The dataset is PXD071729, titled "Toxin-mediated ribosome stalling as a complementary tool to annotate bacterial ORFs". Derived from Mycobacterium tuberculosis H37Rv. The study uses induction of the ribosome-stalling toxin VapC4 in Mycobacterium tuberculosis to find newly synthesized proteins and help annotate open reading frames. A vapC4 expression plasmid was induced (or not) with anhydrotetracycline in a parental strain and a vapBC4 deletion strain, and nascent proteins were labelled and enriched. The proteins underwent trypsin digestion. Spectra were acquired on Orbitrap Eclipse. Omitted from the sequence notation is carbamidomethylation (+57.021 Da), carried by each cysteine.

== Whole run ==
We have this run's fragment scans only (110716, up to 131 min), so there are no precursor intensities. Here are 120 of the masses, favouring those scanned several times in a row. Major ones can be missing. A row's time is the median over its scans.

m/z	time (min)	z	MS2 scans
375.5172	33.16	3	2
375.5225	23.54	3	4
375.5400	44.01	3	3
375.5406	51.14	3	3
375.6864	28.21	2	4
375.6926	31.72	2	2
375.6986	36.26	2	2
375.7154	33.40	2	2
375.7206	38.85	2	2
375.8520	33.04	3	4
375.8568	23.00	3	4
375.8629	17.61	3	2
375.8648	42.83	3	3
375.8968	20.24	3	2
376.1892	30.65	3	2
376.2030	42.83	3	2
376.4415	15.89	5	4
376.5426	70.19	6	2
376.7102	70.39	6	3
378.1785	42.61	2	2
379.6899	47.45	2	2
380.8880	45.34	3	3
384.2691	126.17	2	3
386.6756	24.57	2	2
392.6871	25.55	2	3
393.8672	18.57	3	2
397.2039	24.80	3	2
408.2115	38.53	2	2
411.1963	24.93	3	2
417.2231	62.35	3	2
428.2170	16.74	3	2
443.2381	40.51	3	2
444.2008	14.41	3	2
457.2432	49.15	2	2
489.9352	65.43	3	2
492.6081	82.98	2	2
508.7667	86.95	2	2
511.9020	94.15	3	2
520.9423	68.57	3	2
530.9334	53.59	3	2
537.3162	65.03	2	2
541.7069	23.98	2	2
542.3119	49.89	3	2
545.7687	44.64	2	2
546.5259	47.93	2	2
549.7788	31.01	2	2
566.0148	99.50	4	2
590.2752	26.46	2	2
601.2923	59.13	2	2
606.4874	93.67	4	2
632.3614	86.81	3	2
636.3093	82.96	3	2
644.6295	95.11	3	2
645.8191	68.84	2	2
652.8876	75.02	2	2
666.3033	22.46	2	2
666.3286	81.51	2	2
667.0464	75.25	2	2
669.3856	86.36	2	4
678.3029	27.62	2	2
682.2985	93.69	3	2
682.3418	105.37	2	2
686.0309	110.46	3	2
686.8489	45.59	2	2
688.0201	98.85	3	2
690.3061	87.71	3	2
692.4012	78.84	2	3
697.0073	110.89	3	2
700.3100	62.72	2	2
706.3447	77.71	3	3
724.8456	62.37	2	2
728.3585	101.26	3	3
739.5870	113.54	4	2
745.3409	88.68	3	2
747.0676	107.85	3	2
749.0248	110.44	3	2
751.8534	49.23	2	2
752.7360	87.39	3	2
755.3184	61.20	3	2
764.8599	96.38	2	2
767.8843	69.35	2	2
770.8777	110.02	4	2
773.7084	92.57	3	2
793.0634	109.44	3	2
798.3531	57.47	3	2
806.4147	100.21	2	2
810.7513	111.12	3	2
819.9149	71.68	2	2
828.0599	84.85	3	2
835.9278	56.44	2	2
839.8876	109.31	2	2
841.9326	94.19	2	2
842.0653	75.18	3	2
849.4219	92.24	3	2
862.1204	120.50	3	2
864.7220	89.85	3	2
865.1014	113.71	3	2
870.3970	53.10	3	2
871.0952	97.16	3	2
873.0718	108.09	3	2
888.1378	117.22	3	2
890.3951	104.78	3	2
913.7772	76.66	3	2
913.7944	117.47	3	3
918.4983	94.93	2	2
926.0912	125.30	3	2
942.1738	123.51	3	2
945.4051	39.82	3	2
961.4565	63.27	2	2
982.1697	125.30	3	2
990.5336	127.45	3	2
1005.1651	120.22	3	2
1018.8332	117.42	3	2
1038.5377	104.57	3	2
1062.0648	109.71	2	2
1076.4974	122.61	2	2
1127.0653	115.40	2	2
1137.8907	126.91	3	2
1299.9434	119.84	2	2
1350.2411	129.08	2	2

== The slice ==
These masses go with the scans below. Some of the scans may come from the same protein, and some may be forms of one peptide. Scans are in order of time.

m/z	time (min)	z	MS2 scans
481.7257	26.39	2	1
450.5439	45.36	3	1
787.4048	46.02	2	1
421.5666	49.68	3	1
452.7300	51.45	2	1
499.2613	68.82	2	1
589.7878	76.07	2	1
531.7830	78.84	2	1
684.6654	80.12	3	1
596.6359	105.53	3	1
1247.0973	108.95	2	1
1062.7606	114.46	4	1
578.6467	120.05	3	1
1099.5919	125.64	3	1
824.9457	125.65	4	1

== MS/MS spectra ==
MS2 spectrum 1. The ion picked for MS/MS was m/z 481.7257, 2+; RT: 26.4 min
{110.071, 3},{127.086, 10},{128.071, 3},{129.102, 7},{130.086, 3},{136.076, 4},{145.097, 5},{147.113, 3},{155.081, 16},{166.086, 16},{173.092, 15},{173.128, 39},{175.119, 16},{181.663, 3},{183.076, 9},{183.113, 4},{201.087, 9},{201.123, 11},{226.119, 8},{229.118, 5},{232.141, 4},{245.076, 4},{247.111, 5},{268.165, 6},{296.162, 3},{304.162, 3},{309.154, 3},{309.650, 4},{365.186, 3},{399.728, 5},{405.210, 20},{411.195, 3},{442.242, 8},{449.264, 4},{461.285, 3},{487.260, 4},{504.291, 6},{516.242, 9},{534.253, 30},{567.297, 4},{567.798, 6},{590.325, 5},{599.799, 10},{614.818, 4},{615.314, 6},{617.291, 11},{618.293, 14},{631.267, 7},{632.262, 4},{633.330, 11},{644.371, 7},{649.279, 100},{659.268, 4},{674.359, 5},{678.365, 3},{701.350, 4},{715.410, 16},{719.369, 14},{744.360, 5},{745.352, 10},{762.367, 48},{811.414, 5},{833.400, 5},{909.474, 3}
Possible identities:
1. EAIDETER: high, 99%
Protein: UvrABC system protein B (uvrB, P9WFC7)
Fragment matches:
m/z 173.092: a2
m/z 175.119: y1
m/z 183.076: b2-H2O
m/z 201.087: b2
m/z 201.123: internal ID-CO
m/z 229.118: internal ID
m/z 245.076: internal DE
m/z 296.162: b3-H2O
m/z 304.162: y2
m/z 405.210: y3
m/z 516.242: y4-H2O
m/z 534.253: y4
m/z 631.267: y5-H2O
m/z 649.279: y5
m/z 744.360: y6-H2O
m/z 762.367: y6
m/z 833.400: y7

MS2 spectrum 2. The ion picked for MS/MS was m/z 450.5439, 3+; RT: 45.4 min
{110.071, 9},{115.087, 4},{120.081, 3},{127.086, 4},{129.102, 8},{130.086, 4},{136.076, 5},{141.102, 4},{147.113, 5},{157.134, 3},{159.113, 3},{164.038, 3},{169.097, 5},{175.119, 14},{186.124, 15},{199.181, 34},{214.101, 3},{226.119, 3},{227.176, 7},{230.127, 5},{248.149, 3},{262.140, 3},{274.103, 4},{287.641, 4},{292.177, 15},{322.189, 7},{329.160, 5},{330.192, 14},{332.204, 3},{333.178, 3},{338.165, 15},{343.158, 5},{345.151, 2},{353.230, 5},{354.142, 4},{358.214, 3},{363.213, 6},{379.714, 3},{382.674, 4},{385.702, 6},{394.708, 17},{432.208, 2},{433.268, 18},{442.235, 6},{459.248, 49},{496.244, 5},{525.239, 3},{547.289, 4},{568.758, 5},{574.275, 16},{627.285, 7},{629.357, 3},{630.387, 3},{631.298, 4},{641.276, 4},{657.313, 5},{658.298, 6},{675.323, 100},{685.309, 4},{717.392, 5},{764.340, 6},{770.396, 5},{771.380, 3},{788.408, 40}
Possible identities:
1. NVSGEVHMYADK: fairly high, 90%
Protein: UvrABC system protein B (uvrB, P9WFC7)
Fragment matches:
m/z 110.071: imm. H
m/z 129.102: y1-H2O
m/z 130.086: y1-NH3
m/z 136.076: imm. Y
m/z 147.113: y1
m/z 186.124: a2
m/z 262.140: y2
m/z 333.178: y3
m/z 382.674: y6++
m/z 432.208: y7++
m/z 496.244: y4
m/z 525.239: y9++
m/z 568.758: y10++
m/z 627.285: y5
m/z 764.340: y6

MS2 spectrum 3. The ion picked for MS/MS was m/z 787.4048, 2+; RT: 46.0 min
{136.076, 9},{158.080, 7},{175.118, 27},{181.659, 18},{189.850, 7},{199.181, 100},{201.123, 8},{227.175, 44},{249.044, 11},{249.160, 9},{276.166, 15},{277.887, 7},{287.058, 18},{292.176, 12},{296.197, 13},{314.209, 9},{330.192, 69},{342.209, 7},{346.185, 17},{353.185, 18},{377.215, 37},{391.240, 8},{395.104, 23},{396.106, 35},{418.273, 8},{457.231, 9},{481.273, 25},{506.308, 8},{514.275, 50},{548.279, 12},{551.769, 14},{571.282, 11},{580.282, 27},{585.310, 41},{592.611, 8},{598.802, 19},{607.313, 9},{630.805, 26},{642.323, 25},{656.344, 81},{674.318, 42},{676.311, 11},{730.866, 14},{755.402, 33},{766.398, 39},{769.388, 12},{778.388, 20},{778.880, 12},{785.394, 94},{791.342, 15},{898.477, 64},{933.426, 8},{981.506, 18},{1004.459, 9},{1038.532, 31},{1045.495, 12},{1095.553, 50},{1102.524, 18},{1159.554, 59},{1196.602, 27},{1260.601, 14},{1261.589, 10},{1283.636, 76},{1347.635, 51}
Possible identities:
1. ILSTGGM[Oxidation]LEAAHTTR: high, 99%
Protein: Quinolinate synthase (nadA, P9WJK1)
Fragment matches:
m/z 175.118: y1
m/z 199.181: a2
m/z 201.123: internal LS
m/z 227.175: b2
m/z 276.166: y2
m/z 296.197: b3-H2O
m/z 314.209: b3
m/z 377.215: y3
m/z 514.275: y4
m/z 548.279: y11-CH4SO++
m/z 551.769: y10++
m/z 571.282: y11-H2O++
m/z 580.282: y11++
m/z 585.310: y5
m/z 598.802: y12-CH4SO++
m/z 630.805: y12++
m/z 642.323: y13-CH4SO++
m/z 656.344: y6
m/z 674.318: y13++
m/z 730.866: y14++
m/z 755.402: parent-CH4SO++
m/z 778.388: parent-H2O++
m/z 778.880: parent-NH3++
m/z 785.394: y7
m/z 898.477: y8
m/z 981.506: y9-CH4SO
m/z 1038.532: y10-CH4SO
m/z 1045.495: y9
m/z 1095.553: y11-CH4SO
m/z 1102.524: y10
m/z 1159.554: y11
m/z 1196.602: y12-CH4SO
m/z 1260.601: y12
m/z 1283.636: y13-CH4SO
m/z 1347.635: y13

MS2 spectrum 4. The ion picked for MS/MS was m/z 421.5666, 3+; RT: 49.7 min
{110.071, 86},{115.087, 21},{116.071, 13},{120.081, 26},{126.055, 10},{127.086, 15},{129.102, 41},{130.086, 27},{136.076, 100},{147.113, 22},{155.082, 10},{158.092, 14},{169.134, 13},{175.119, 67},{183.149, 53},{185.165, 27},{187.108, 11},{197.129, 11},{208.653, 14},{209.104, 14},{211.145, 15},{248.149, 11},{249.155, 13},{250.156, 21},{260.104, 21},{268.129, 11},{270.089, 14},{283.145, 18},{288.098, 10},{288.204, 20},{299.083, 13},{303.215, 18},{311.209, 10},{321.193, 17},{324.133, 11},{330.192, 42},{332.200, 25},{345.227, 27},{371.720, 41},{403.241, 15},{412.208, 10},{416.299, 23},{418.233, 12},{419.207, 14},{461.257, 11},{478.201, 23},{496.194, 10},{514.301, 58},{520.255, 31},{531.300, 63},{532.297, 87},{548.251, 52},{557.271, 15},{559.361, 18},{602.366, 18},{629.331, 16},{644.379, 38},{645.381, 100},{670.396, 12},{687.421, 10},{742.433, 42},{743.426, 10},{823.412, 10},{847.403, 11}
Possible identities:
1. FRDEIADLKR: high, 99%
Protein: UvrABC system protein B (uvrB, P9WFC7)
Fragment matches:
m/z 120.081: imm. F
m/z 158.092: y1-NH3
m/z 175.119: y1
m/z 208.653: y3++
m/z 303.215: y2
m/z 416.299: y3
m/z 419.207: b3
m/z 514.301: y4-NH3
m/z 520.255: a4
m/z 548.251: b4
m/z 602.366: y5
m/z 847.403: b7

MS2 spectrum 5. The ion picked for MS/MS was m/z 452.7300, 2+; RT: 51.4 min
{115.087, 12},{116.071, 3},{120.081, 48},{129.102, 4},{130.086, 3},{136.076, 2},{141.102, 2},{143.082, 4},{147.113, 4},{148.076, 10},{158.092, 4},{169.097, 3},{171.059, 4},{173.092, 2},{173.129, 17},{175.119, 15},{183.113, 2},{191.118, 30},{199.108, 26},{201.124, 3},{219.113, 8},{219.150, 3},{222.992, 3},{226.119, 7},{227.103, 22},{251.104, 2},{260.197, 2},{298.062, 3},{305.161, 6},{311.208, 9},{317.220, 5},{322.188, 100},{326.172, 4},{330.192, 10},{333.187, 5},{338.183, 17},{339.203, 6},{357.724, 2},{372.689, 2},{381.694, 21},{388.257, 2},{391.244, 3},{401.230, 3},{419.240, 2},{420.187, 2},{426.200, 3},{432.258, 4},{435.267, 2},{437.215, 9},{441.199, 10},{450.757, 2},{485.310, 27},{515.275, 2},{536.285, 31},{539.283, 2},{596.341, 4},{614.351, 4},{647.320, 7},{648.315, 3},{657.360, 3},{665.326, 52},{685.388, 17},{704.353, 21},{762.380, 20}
Possible identities:
1. AAPEVDFR: high, 99%
Protein: Quinolinate synthase (nadA, P9WJK1)
Fragment matches:
m/z 115.087: a2
m/z 120.081: imm. F
m/z 141.102: internal AP-CO
m/z 143.082: b2
m/z 158.092: y1-NH3
m/z 169.097: internal AP
m/z 175.119: y1
m/z 199.108: internal PE-CO
m/z 227.103: internal PE
m/z 305.161: y2-NH3
m/z 322.188: y2
m/z 326.172: internal PEV
m/z 372.689: y6-H2O++
m/z 381.694: y6++
m/z 420.187: y3-NH3
m/z 437.215: y3
m/z 441.199: internal PEVD
m/z 536.285: y4
m/z 647.320: y5-H2O
m/z 665.326: y5
m/z 762.380: y6
Apparently also in the isolation window: AFAEPAGIK (2+, m/z 452.25): y1 147.113, b2 219.113, y2 260.197, y3 317.220, y4 388.257, y5 485.310, y6 614.351, y7 685.388

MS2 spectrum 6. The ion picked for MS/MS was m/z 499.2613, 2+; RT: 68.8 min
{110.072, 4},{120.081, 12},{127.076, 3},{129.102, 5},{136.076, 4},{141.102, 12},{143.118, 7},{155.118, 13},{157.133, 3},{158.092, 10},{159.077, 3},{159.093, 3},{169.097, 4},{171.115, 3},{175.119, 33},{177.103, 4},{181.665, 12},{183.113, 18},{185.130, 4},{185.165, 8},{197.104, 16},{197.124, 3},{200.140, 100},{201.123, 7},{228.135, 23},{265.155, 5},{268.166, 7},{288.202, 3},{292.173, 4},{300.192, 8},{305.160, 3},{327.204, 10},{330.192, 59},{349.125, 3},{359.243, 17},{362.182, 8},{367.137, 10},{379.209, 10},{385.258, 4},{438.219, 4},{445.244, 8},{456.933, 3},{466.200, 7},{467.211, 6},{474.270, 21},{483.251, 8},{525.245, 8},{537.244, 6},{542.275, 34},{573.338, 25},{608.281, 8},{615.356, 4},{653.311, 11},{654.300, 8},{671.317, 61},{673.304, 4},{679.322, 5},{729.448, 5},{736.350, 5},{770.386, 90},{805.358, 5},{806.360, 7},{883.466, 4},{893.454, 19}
Possible identities:
1. NLVEYGFR: high, 99%
Protein: UvrABC system protein B (uvrB, P9WFC7)
Fragment matches:
m/z 120.081: imm. F
m/z 136.076: imm. Y
m/z 158.092: y1-NH3
m/z 159.093: y1-NH3 isotope
m/z 175.119: y1
m/z 200.140: a2
m/z 228.135: b2
m/z 305.160: y2-NH3
m/z 327.204: b3
m/z 362.182: y3-NH3
m/z 379.209: y3
m/z 525.245: y4-NH3
m/z 542.275: y4
m/z 653.311: y5-H2O
m/z 671.317: y5
m/z 770.386: y6
m/z 883.466: y7
Apparently also in the isolation window: DNHVAAAGSVVDALR (3+, m/z 498.93): y2 288.202, y3 359.243, b3 367.137, y4 474.270, b5 537.244, y5 573.338, b6 608.281, b7 679.322

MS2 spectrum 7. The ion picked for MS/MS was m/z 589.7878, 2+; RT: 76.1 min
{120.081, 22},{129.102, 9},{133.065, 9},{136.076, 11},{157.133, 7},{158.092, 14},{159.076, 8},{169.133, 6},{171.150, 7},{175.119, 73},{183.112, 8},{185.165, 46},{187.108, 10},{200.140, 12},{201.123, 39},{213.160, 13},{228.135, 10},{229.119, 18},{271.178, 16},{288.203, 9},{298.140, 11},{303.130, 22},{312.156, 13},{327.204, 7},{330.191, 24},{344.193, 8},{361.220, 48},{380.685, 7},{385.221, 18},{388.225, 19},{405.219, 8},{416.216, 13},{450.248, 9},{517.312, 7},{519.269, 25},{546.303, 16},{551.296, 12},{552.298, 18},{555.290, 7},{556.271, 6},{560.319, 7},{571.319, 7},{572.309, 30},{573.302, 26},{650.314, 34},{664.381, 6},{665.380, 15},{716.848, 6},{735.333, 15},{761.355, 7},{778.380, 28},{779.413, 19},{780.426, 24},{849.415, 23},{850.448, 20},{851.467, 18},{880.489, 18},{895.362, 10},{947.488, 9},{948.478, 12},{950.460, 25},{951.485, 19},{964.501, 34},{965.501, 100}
Possible identities:
1. DLTAQMMAAAR: high, 99%
Protein: UvrABC system protein B (uvrB, P9WFC7)
Fragment matches:
m/z 158.092: y1-NH3
m/z 175.119: y1
m/z 201.123: a2
m/z 229.119: b2
m/z 312.156: b3-H2O
m/z 388.225: y4
m/z 519.269: y5
m/z 650.314: y6
m/z 761.355: y7-NH3
m/z 778.380: y7
m/z 849.415: y8
m/z 950.460: y9
Apparently also in the isolation window: VINANLTGAFR (2+, m/z 588.33): b2 213.160, b3 327.204, y4 450.248, y5 551.296, y6 664.381

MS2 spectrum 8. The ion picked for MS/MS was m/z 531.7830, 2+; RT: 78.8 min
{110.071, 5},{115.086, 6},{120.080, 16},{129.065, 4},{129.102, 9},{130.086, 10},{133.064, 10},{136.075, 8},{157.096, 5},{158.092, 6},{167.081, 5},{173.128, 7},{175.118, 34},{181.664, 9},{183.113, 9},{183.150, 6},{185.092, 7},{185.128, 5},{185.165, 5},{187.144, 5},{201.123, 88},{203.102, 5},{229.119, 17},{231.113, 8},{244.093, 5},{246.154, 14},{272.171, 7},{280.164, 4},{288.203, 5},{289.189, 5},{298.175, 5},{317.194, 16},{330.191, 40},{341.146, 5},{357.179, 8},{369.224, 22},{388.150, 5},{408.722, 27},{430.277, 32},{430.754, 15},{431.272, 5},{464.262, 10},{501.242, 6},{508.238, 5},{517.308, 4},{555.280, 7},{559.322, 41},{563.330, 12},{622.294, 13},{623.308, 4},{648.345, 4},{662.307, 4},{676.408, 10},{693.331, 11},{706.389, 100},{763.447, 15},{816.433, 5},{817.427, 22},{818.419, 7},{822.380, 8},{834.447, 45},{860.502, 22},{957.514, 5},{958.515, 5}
Possible identities:
1. DLQFELAAR: high, 99%
Protein: UvrABC system protein B (uvrB, P9WFC7)
Fragment matches:
m/z 120.080: imm. F
m/z 158.092: y1-NH3
m/z 175.118: y1
m/z 185.128: internal LA
m/z 201.123: a2
m/z 229.119: b2
m/z 246.154: y2
m/z 280.164: y5++
m/z 317.194: y3
m/z 357.179: b3
m/z 408.722: y7-H2O++
m/z 430.277: y4
m/z 559.322: y5
m/z 706.389: y6
m/z 816.433: y7-H2O
m/z 817.427: y7-NH3
m/z 834.447: y7

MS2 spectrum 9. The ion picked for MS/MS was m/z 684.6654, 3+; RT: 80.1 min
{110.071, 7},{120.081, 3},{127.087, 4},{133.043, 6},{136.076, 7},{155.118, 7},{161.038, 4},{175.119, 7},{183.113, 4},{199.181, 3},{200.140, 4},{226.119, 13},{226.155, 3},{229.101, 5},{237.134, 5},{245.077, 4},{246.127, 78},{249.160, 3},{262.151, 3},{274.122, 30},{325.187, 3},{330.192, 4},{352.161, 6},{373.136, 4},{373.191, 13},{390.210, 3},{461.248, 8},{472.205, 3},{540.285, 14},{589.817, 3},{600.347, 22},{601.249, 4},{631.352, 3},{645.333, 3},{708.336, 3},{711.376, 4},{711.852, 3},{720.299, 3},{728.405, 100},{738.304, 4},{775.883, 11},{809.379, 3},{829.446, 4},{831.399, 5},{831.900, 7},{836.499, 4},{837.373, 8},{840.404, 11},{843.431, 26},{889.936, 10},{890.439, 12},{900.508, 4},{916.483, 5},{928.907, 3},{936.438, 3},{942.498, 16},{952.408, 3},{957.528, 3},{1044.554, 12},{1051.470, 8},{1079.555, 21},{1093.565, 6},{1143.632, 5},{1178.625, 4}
Possible identities:
1. CLVEGADEVHVDPGIAASGR: high, 99%
Protein: Quinolinate synthase (nadA, P9WJK1)
Fragment matches:
m/z 110.071: imm. H
m/z 133.043: a1
m/z 175.119: y1
m/z 237.134: internal VH
m/z 245.077: internal DE
m/z 246.127: a2
m/z 274.122: b2
m/z 352.161: internal HVD
m/z 373.136: internal EGAD
m/z 373.191: b3
m/z 390.210: y4
m/z 461.248: y5
m/z 540.285: y11++
m/z 589.817: y12++
m/z 631.352: y7
m/z 645.333: y13-H2O++
m/z 711.376: y8-NH3
m/z 711.852: y14++
m/z 728.405: y8
m/z 775.883: y16++
m/z 831.399: y17-H2O++
m/z 831.900: b16++
m/z 840.404: y17++
m/z 843.431: y9
m/z 889.936: y18++
m/z 890.439: y18++ isotope
m/z 942.498: y10
m/z 1079.555: y11
m/z 1178.625: y12

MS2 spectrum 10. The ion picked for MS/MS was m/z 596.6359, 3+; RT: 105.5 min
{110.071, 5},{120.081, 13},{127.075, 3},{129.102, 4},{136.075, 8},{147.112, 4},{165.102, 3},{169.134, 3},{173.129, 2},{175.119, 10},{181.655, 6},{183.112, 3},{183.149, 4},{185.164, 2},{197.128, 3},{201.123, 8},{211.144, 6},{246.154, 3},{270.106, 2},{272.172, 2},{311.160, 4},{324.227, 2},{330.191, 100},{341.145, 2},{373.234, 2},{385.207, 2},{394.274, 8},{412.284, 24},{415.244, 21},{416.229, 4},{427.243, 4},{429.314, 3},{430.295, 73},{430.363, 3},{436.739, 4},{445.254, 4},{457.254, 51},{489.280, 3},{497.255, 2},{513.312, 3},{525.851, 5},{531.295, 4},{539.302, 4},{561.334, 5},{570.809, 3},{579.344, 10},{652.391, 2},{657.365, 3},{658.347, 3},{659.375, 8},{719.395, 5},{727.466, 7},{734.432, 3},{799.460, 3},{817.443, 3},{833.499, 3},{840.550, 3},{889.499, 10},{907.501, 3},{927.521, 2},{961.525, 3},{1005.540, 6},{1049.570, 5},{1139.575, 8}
Possible identities:
1. EVLFCPDQFLGAHVR: fairly high, 90%
Protein: Quinolinate synthase (nadA, P9WJK1)
Fragment matches:
m/z 110.071: imm. H
m/z 120.081: imm. F
m/z 175.119: y1
m/z 201.123: a2
m/z 489.280: b4
m/z 539.302: y5
m/z 652.391: y6
m/z 799.460: y7
m/z 927.521: y8
m/z 1139.575: y10

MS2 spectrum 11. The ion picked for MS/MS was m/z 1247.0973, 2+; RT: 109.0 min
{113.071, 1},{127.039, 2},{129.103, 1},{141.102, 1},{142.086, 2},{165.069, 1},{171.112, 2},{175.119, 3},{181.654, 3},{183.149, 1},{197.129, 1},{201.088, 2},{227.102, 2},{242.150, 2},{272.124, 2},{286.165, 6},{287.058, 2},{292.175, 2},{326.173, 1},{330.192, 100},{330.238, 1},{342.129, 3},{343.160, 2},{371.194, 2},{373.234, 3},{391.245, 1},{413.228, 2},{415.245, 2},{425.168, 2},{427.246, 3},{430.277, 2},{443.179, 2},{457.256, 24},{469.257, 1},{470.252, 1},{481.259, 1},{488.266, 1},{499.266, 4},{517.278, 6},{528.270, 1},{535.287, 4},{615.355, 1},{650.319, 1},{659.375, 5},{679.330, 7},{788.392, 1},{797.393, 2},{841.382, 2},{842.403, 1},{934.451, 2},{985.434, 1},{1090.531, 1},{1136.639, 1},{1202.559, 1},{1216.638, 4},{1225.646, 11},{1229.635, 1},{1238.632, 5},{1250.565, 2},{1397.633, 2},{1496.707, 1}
Possible identities:
1. VAAEAPEDTIVFCGVHFMAETAK: fairly high, 90%
Protein: Quinolinate synthase (nadA, P9WJK1)
Fragment matches:
m/z 129.103: y1-H2O
m/z 171.112: b2
m/z 242.150: b3
m/z 371.194: b4
m/z 650.319: y6
m/z 797.393: y7
m/z 934.451: y8
m/z 1090.531: y10
m/z 1250.565: y11
m/z 1397.633: y12
m/z 1496.707: y13

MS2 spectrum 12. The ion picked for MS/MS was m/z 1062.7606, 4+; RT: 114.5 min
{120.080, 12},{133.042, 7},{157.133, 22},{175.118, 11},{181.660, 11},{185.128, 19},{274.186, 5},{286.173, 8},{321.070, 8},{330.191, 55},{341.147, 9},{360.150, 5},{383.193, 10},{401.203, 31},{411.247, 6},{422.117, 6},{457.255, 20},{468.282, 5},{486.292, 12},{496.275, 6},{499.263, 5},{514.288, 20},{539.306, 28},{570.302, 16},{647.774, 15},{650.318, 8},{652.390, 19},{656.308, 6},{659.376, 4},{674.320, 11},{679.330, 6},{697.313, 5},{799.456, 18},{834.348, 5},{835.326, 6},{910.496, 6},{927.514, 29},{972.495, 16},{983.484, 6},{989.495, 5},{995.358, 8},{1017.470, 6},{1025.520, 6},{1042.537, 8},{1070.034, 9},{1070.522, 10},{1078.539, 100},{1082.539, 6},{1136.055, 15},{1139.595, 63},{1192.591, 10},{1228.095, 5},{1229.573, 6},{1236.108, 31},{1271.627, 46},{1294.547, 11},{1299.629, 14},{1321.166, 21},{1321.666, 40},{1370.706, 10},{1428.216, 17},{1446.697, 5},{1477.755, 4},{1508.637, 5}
Relative to scan 10, the neutral mass is about 2460.13 Da heavier. Shared peaks include that scan's y1, y5, y6, y7, y8 and y10.
Possible identities:
1. ALTDICCTSSNAVDVVASIDPDREVLFCPDQFLGAHVR: high, 99%
Protein: Quinolinate synthase (nadA, P9WJK1)
Fragment matches:
m/z 120.080: imm. F
m/z 133.042: imm. C(cam)
m/z 157.133: a2
m/z 175.118: y1
m/z 185.128: b2
m/z 274.186: y2
m/z 286.173: b3
m/z 321.070: internal CC
m/z 341.147: internal PDQ
m/z 360.150: internal SSNA
m/z 383.193: b4-H2O
m/z 401.203: b4
m/z 411.247: y3
m/z 422.117: internal CCT
m/z 486.292: a5
m/z 496.275: b5-H2O
m/z 514.288: b5
m/z 539.306: y5
m/z 570.302: y10++
m/z 650.318: y11++
m/z 652.390: y6
m/z 656.308: b6-H2O
m/z 674.320: b6
m/z 799.456: y7
m/z 834.348: b7
m/z 910.496: y8-NH3
m/z 927.514: y8
m/z 972.495: y16++
m/z 1025.520: y9-NH3
m/z 1042.537: y9
m/z 1070.034: y18-NH3++
m/z 1078.539: y18++
m/z 1136.055: y19++
m/z 1139.595: y10
m/z 1192.591: y20++
m/z 1236.108: y21++
m/z 1271.627: y22++
m/z 1294.547: b12
m/z 1299.629: y11
m/z 1321.166: y23++
m/z 1321.666: y23++ isotope
m/z 1370.706: y24++
m/z 1428.216: y25++
m/z 1446.697: y12
m/z 1477.755: y26++
m/z 1508.637: b14

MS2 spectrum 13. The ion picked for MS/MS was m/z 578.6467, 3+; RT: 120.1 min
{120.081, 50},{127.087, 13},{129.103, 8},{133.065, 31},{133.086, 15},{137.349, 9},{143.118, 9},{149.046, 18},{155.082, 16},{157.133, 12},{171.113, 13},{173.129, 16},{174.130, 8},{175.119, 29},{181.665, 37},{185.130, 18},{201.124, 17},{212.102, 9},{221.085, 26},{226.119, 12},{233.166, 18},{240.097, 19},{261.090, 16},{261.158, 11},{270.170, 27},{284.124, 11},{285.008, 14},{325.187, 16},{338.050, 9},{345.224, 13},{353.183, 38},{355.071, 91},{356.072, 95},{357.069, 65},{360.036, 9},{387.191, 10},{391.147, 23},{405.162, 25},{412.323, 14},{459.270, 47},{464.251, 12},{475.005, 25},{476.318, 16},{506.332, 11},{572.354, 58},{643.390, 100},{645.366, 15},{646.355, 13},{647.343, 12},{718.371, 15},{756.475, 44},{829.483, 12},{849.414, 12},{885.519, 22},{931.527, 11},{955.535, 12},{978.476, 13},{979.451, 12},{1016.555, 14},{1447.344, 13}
Possible identities:
1. LFASEVAMEIALNAVR: high, 99%
Protein: Probable acyl-CoA dehydrogenase FadE3 (fadE3, P96397)
Fragment matches:
m/z 120.081: imm. F
m/z 175.119: y1
m/z 233.166: a2
m/z 261.158: b2
m/z 345.224: y3
m/z 387.191: internal ASEV
m/z 459.270: y4
m/z 572.354: y5
m/z 643.390: y6
m/z 647.343: b6
m/z 718.371: b7
m/z 756.475: y7
m/z 849.414: b8
m/z 885.519: y8
m/z 978.476: b9
m/z 1016.555: y9

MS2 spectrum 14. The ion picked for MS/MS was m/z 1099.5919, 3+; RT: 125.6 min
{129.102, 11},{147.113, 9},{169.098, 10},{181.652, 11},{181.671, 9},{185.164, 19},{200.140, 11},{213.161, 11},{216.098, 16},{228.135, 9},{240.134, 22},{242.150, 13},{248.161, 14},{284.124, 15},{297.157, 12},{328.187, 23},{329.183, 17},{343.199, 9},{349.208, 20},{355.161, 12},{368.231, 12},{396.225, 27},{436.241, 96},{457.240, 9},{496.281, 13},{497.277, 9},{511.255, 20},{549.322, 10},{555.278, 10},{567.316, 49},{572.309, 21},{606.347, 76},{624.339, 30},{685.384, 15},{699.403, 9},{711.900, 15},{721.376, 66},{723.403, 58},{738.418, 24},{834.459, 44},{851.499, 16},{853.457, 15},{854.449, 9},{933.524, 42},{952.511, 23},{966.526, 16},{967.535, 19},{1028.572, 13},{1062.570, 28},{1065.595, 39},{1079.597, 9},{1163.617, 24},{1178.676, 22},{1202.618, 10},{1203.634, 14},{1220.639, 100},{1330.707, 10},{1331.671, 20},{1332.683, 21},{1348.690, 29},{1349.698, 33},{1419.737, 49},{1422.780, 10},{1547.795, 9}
Possible identities:
1. VLDPAAGVTQLLSGVTNLQAQGTEVIDGISTTK: high, 99%
Protein: Putative phthiocerol dimycocerosate transporter LppX (lppX, P9WK65)
Fragment matches:
m/z 129.102: y1-H2O
m/z 147.113: y1
m/z 169.098: internal PA
m/z 185.164: a2
m/z 200.140: internal NL-CO
m/z 213.161: b2
m/z 216.098: internal TN
m/z 228.135: internal NL
m/z 240.134: internal PAA
m/z 242.150: internal QL
m/z 248.161: y2
m/z 284.124: internal DPA
m/z 297.157: internal PAAG
m/z 328.187: b3
m/z 329.183: internal VTQ
m/z 343.199: internal TQL
m/z 349.208: y3
m/z 355.161: internal DPAA
m/z 396.225: internal PAAGV
m/z 436.241: y4
m/z 457.240: internal TNLQ
m/z 496.281: b5
m/z 549.322: y5
m/z 567.316: b6
m/z 606.347: y6
m/z 624.339: b7
m/z 721.376: y7
m/z 723.403: b8
m/z 834.459: y8
m/z 933.524: y9
m/z 952.511: b10
m/z 1062.570: y10
m/z 1065.595: b11
m/z 1163.617: y11
m/z 1178.676: b12
m/z 1202.618: y12-H2O
m/z 1220.639: y12
m/z 1331.671: y13-NH3
m/z 1332.683: y13-NH3 isotope
m/z 1348.690: y13
m/z 1349.698: y13 isotope
m/z 1419.737: y14
m/z 1547.795: y15

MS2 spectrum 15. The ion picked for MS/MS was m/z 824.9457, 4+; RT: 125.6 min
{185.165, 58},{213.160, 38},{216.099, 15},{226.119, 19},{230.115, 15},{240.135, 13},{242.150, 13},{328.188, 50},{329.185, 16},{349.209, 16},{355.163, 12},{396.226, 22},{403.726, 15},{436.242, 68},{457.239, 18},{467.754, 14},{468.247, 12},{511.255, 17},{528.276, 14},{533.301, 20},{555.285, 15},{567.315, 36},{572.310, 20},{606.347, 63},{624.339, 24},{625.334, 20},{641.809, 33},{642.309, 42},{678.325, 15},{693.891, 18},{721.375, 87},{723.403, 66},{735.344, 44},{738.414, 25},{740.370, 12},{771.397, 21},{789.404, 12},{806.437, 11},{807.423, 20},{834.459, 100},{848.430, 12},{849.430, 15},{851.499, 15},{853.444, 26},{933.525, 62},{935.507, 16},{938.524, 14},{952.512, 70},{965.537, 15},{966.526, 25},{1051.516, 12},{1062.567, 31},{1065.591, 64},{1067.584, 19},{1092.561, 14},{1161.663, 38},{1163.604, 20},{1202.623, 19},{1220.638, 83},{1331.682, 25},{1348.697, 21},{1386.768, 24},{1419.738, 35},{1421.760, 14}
Same neutral mass as scan 14, in a different charge state and at about the same time. The peaks in common include that scan's y6, y7, y8, y9, y10, y12, y13 and y14.
Possible identities:
1. VLDPAAGVTQLLSGVTNLQAQGTEVIDGISTTK: high, 99%
Protein: Putative phthiocerol dimycocerosate transporter LppX (lppX, P9WK65)
Fragment matches:
m/z 185.165: a2
m/z 213.160: b2
m/z 216.099: internal TN
m/z 230.115: internal TQ
m/z 240.135: internal PAA
m/z 242.150: internal QL
m/z 328.188: b3
m/z 329.185: internal VTQ
m/z 349.209: y3
m/z 355.163: internal DPAA
m/z 396.226: internal PAAGV
m/z 436.242: y4
m/z 457.239: internal TNLQ
m/z 567.315: b6
m/z 606.347: y6
m/z 624.339: b7
m/z 721.375: y7
m/z 723.403: b8
m/z 806.437: b9-H2O
m/z 834.459: y8
m/z 933.525: y9
m/z 952.512: b10
m/z 1062.567: y10
m/z 1065.591: b11
m/z 1161.663: b12-NH3
m/z 1202.623: y12-H2O
m/z 1220.638: y12
m/z 1331.682: y13-NH3
m/z 1348.697: y13
m/z 1419.738: y14

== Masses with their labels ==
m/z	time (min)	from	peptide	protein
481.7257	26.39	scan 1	EAIDETER	uvrB
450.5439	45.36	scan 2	NVSGEVHMYADK	uvrB
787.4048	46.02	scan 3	ILSTGGM[Oxidation]LEAAHTTR	nadA
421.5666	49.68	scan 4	FRDEIADLKR	uvrB
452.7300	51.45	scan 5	AAPEVDFR	nadA
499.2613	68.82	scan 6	NLVEYGFR	uvrB
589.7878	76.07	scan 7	DLTAQMMAAAR	uvrB
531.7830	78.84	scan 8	DLQFELAAR	uvrB
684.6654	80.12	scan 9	CLVEGADEVHVDPGIAASGR	nadA
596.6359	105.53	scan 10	EVLFCPDQFLGAHVR	nadA
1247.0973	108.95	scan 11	VAAEAPEDTIVFCGVHFMAETAK	nadA
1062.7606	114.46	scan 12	ALTDICCTSSNAVDVVASIDPDREVLFCPDQFLGAHVR	nadA
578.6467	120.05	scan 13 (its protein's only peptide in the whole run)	LFASEVAMEIALNAVR	fadE3 (rests on one peptide)
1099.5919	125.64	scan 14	VLDPAAGVTQLLSGVTNLQAQGTEVIDGISTTK	lppX
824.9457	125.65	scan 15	VLDPAAGVTQLLSGVTNLQAQGTEVIDGISTTK	lppX

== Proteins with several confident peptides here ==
- Scans 1, 2, 4, 6, 7 and 8: 6 peptides of UvrABC system protein B (uvrB, P9WFC7). These scans cover residues 382-389, 567-578, 585-592 and 679-708 of its 719 residues.
- Scans 3, 5, 9, 10, 11 and 12: 6 peptides of Quinolinate synthase (nadA, P9WJK1). These scans cover residues 75-97, 149-186, 252-266, 285-292 and 314-333 of its 349 residues.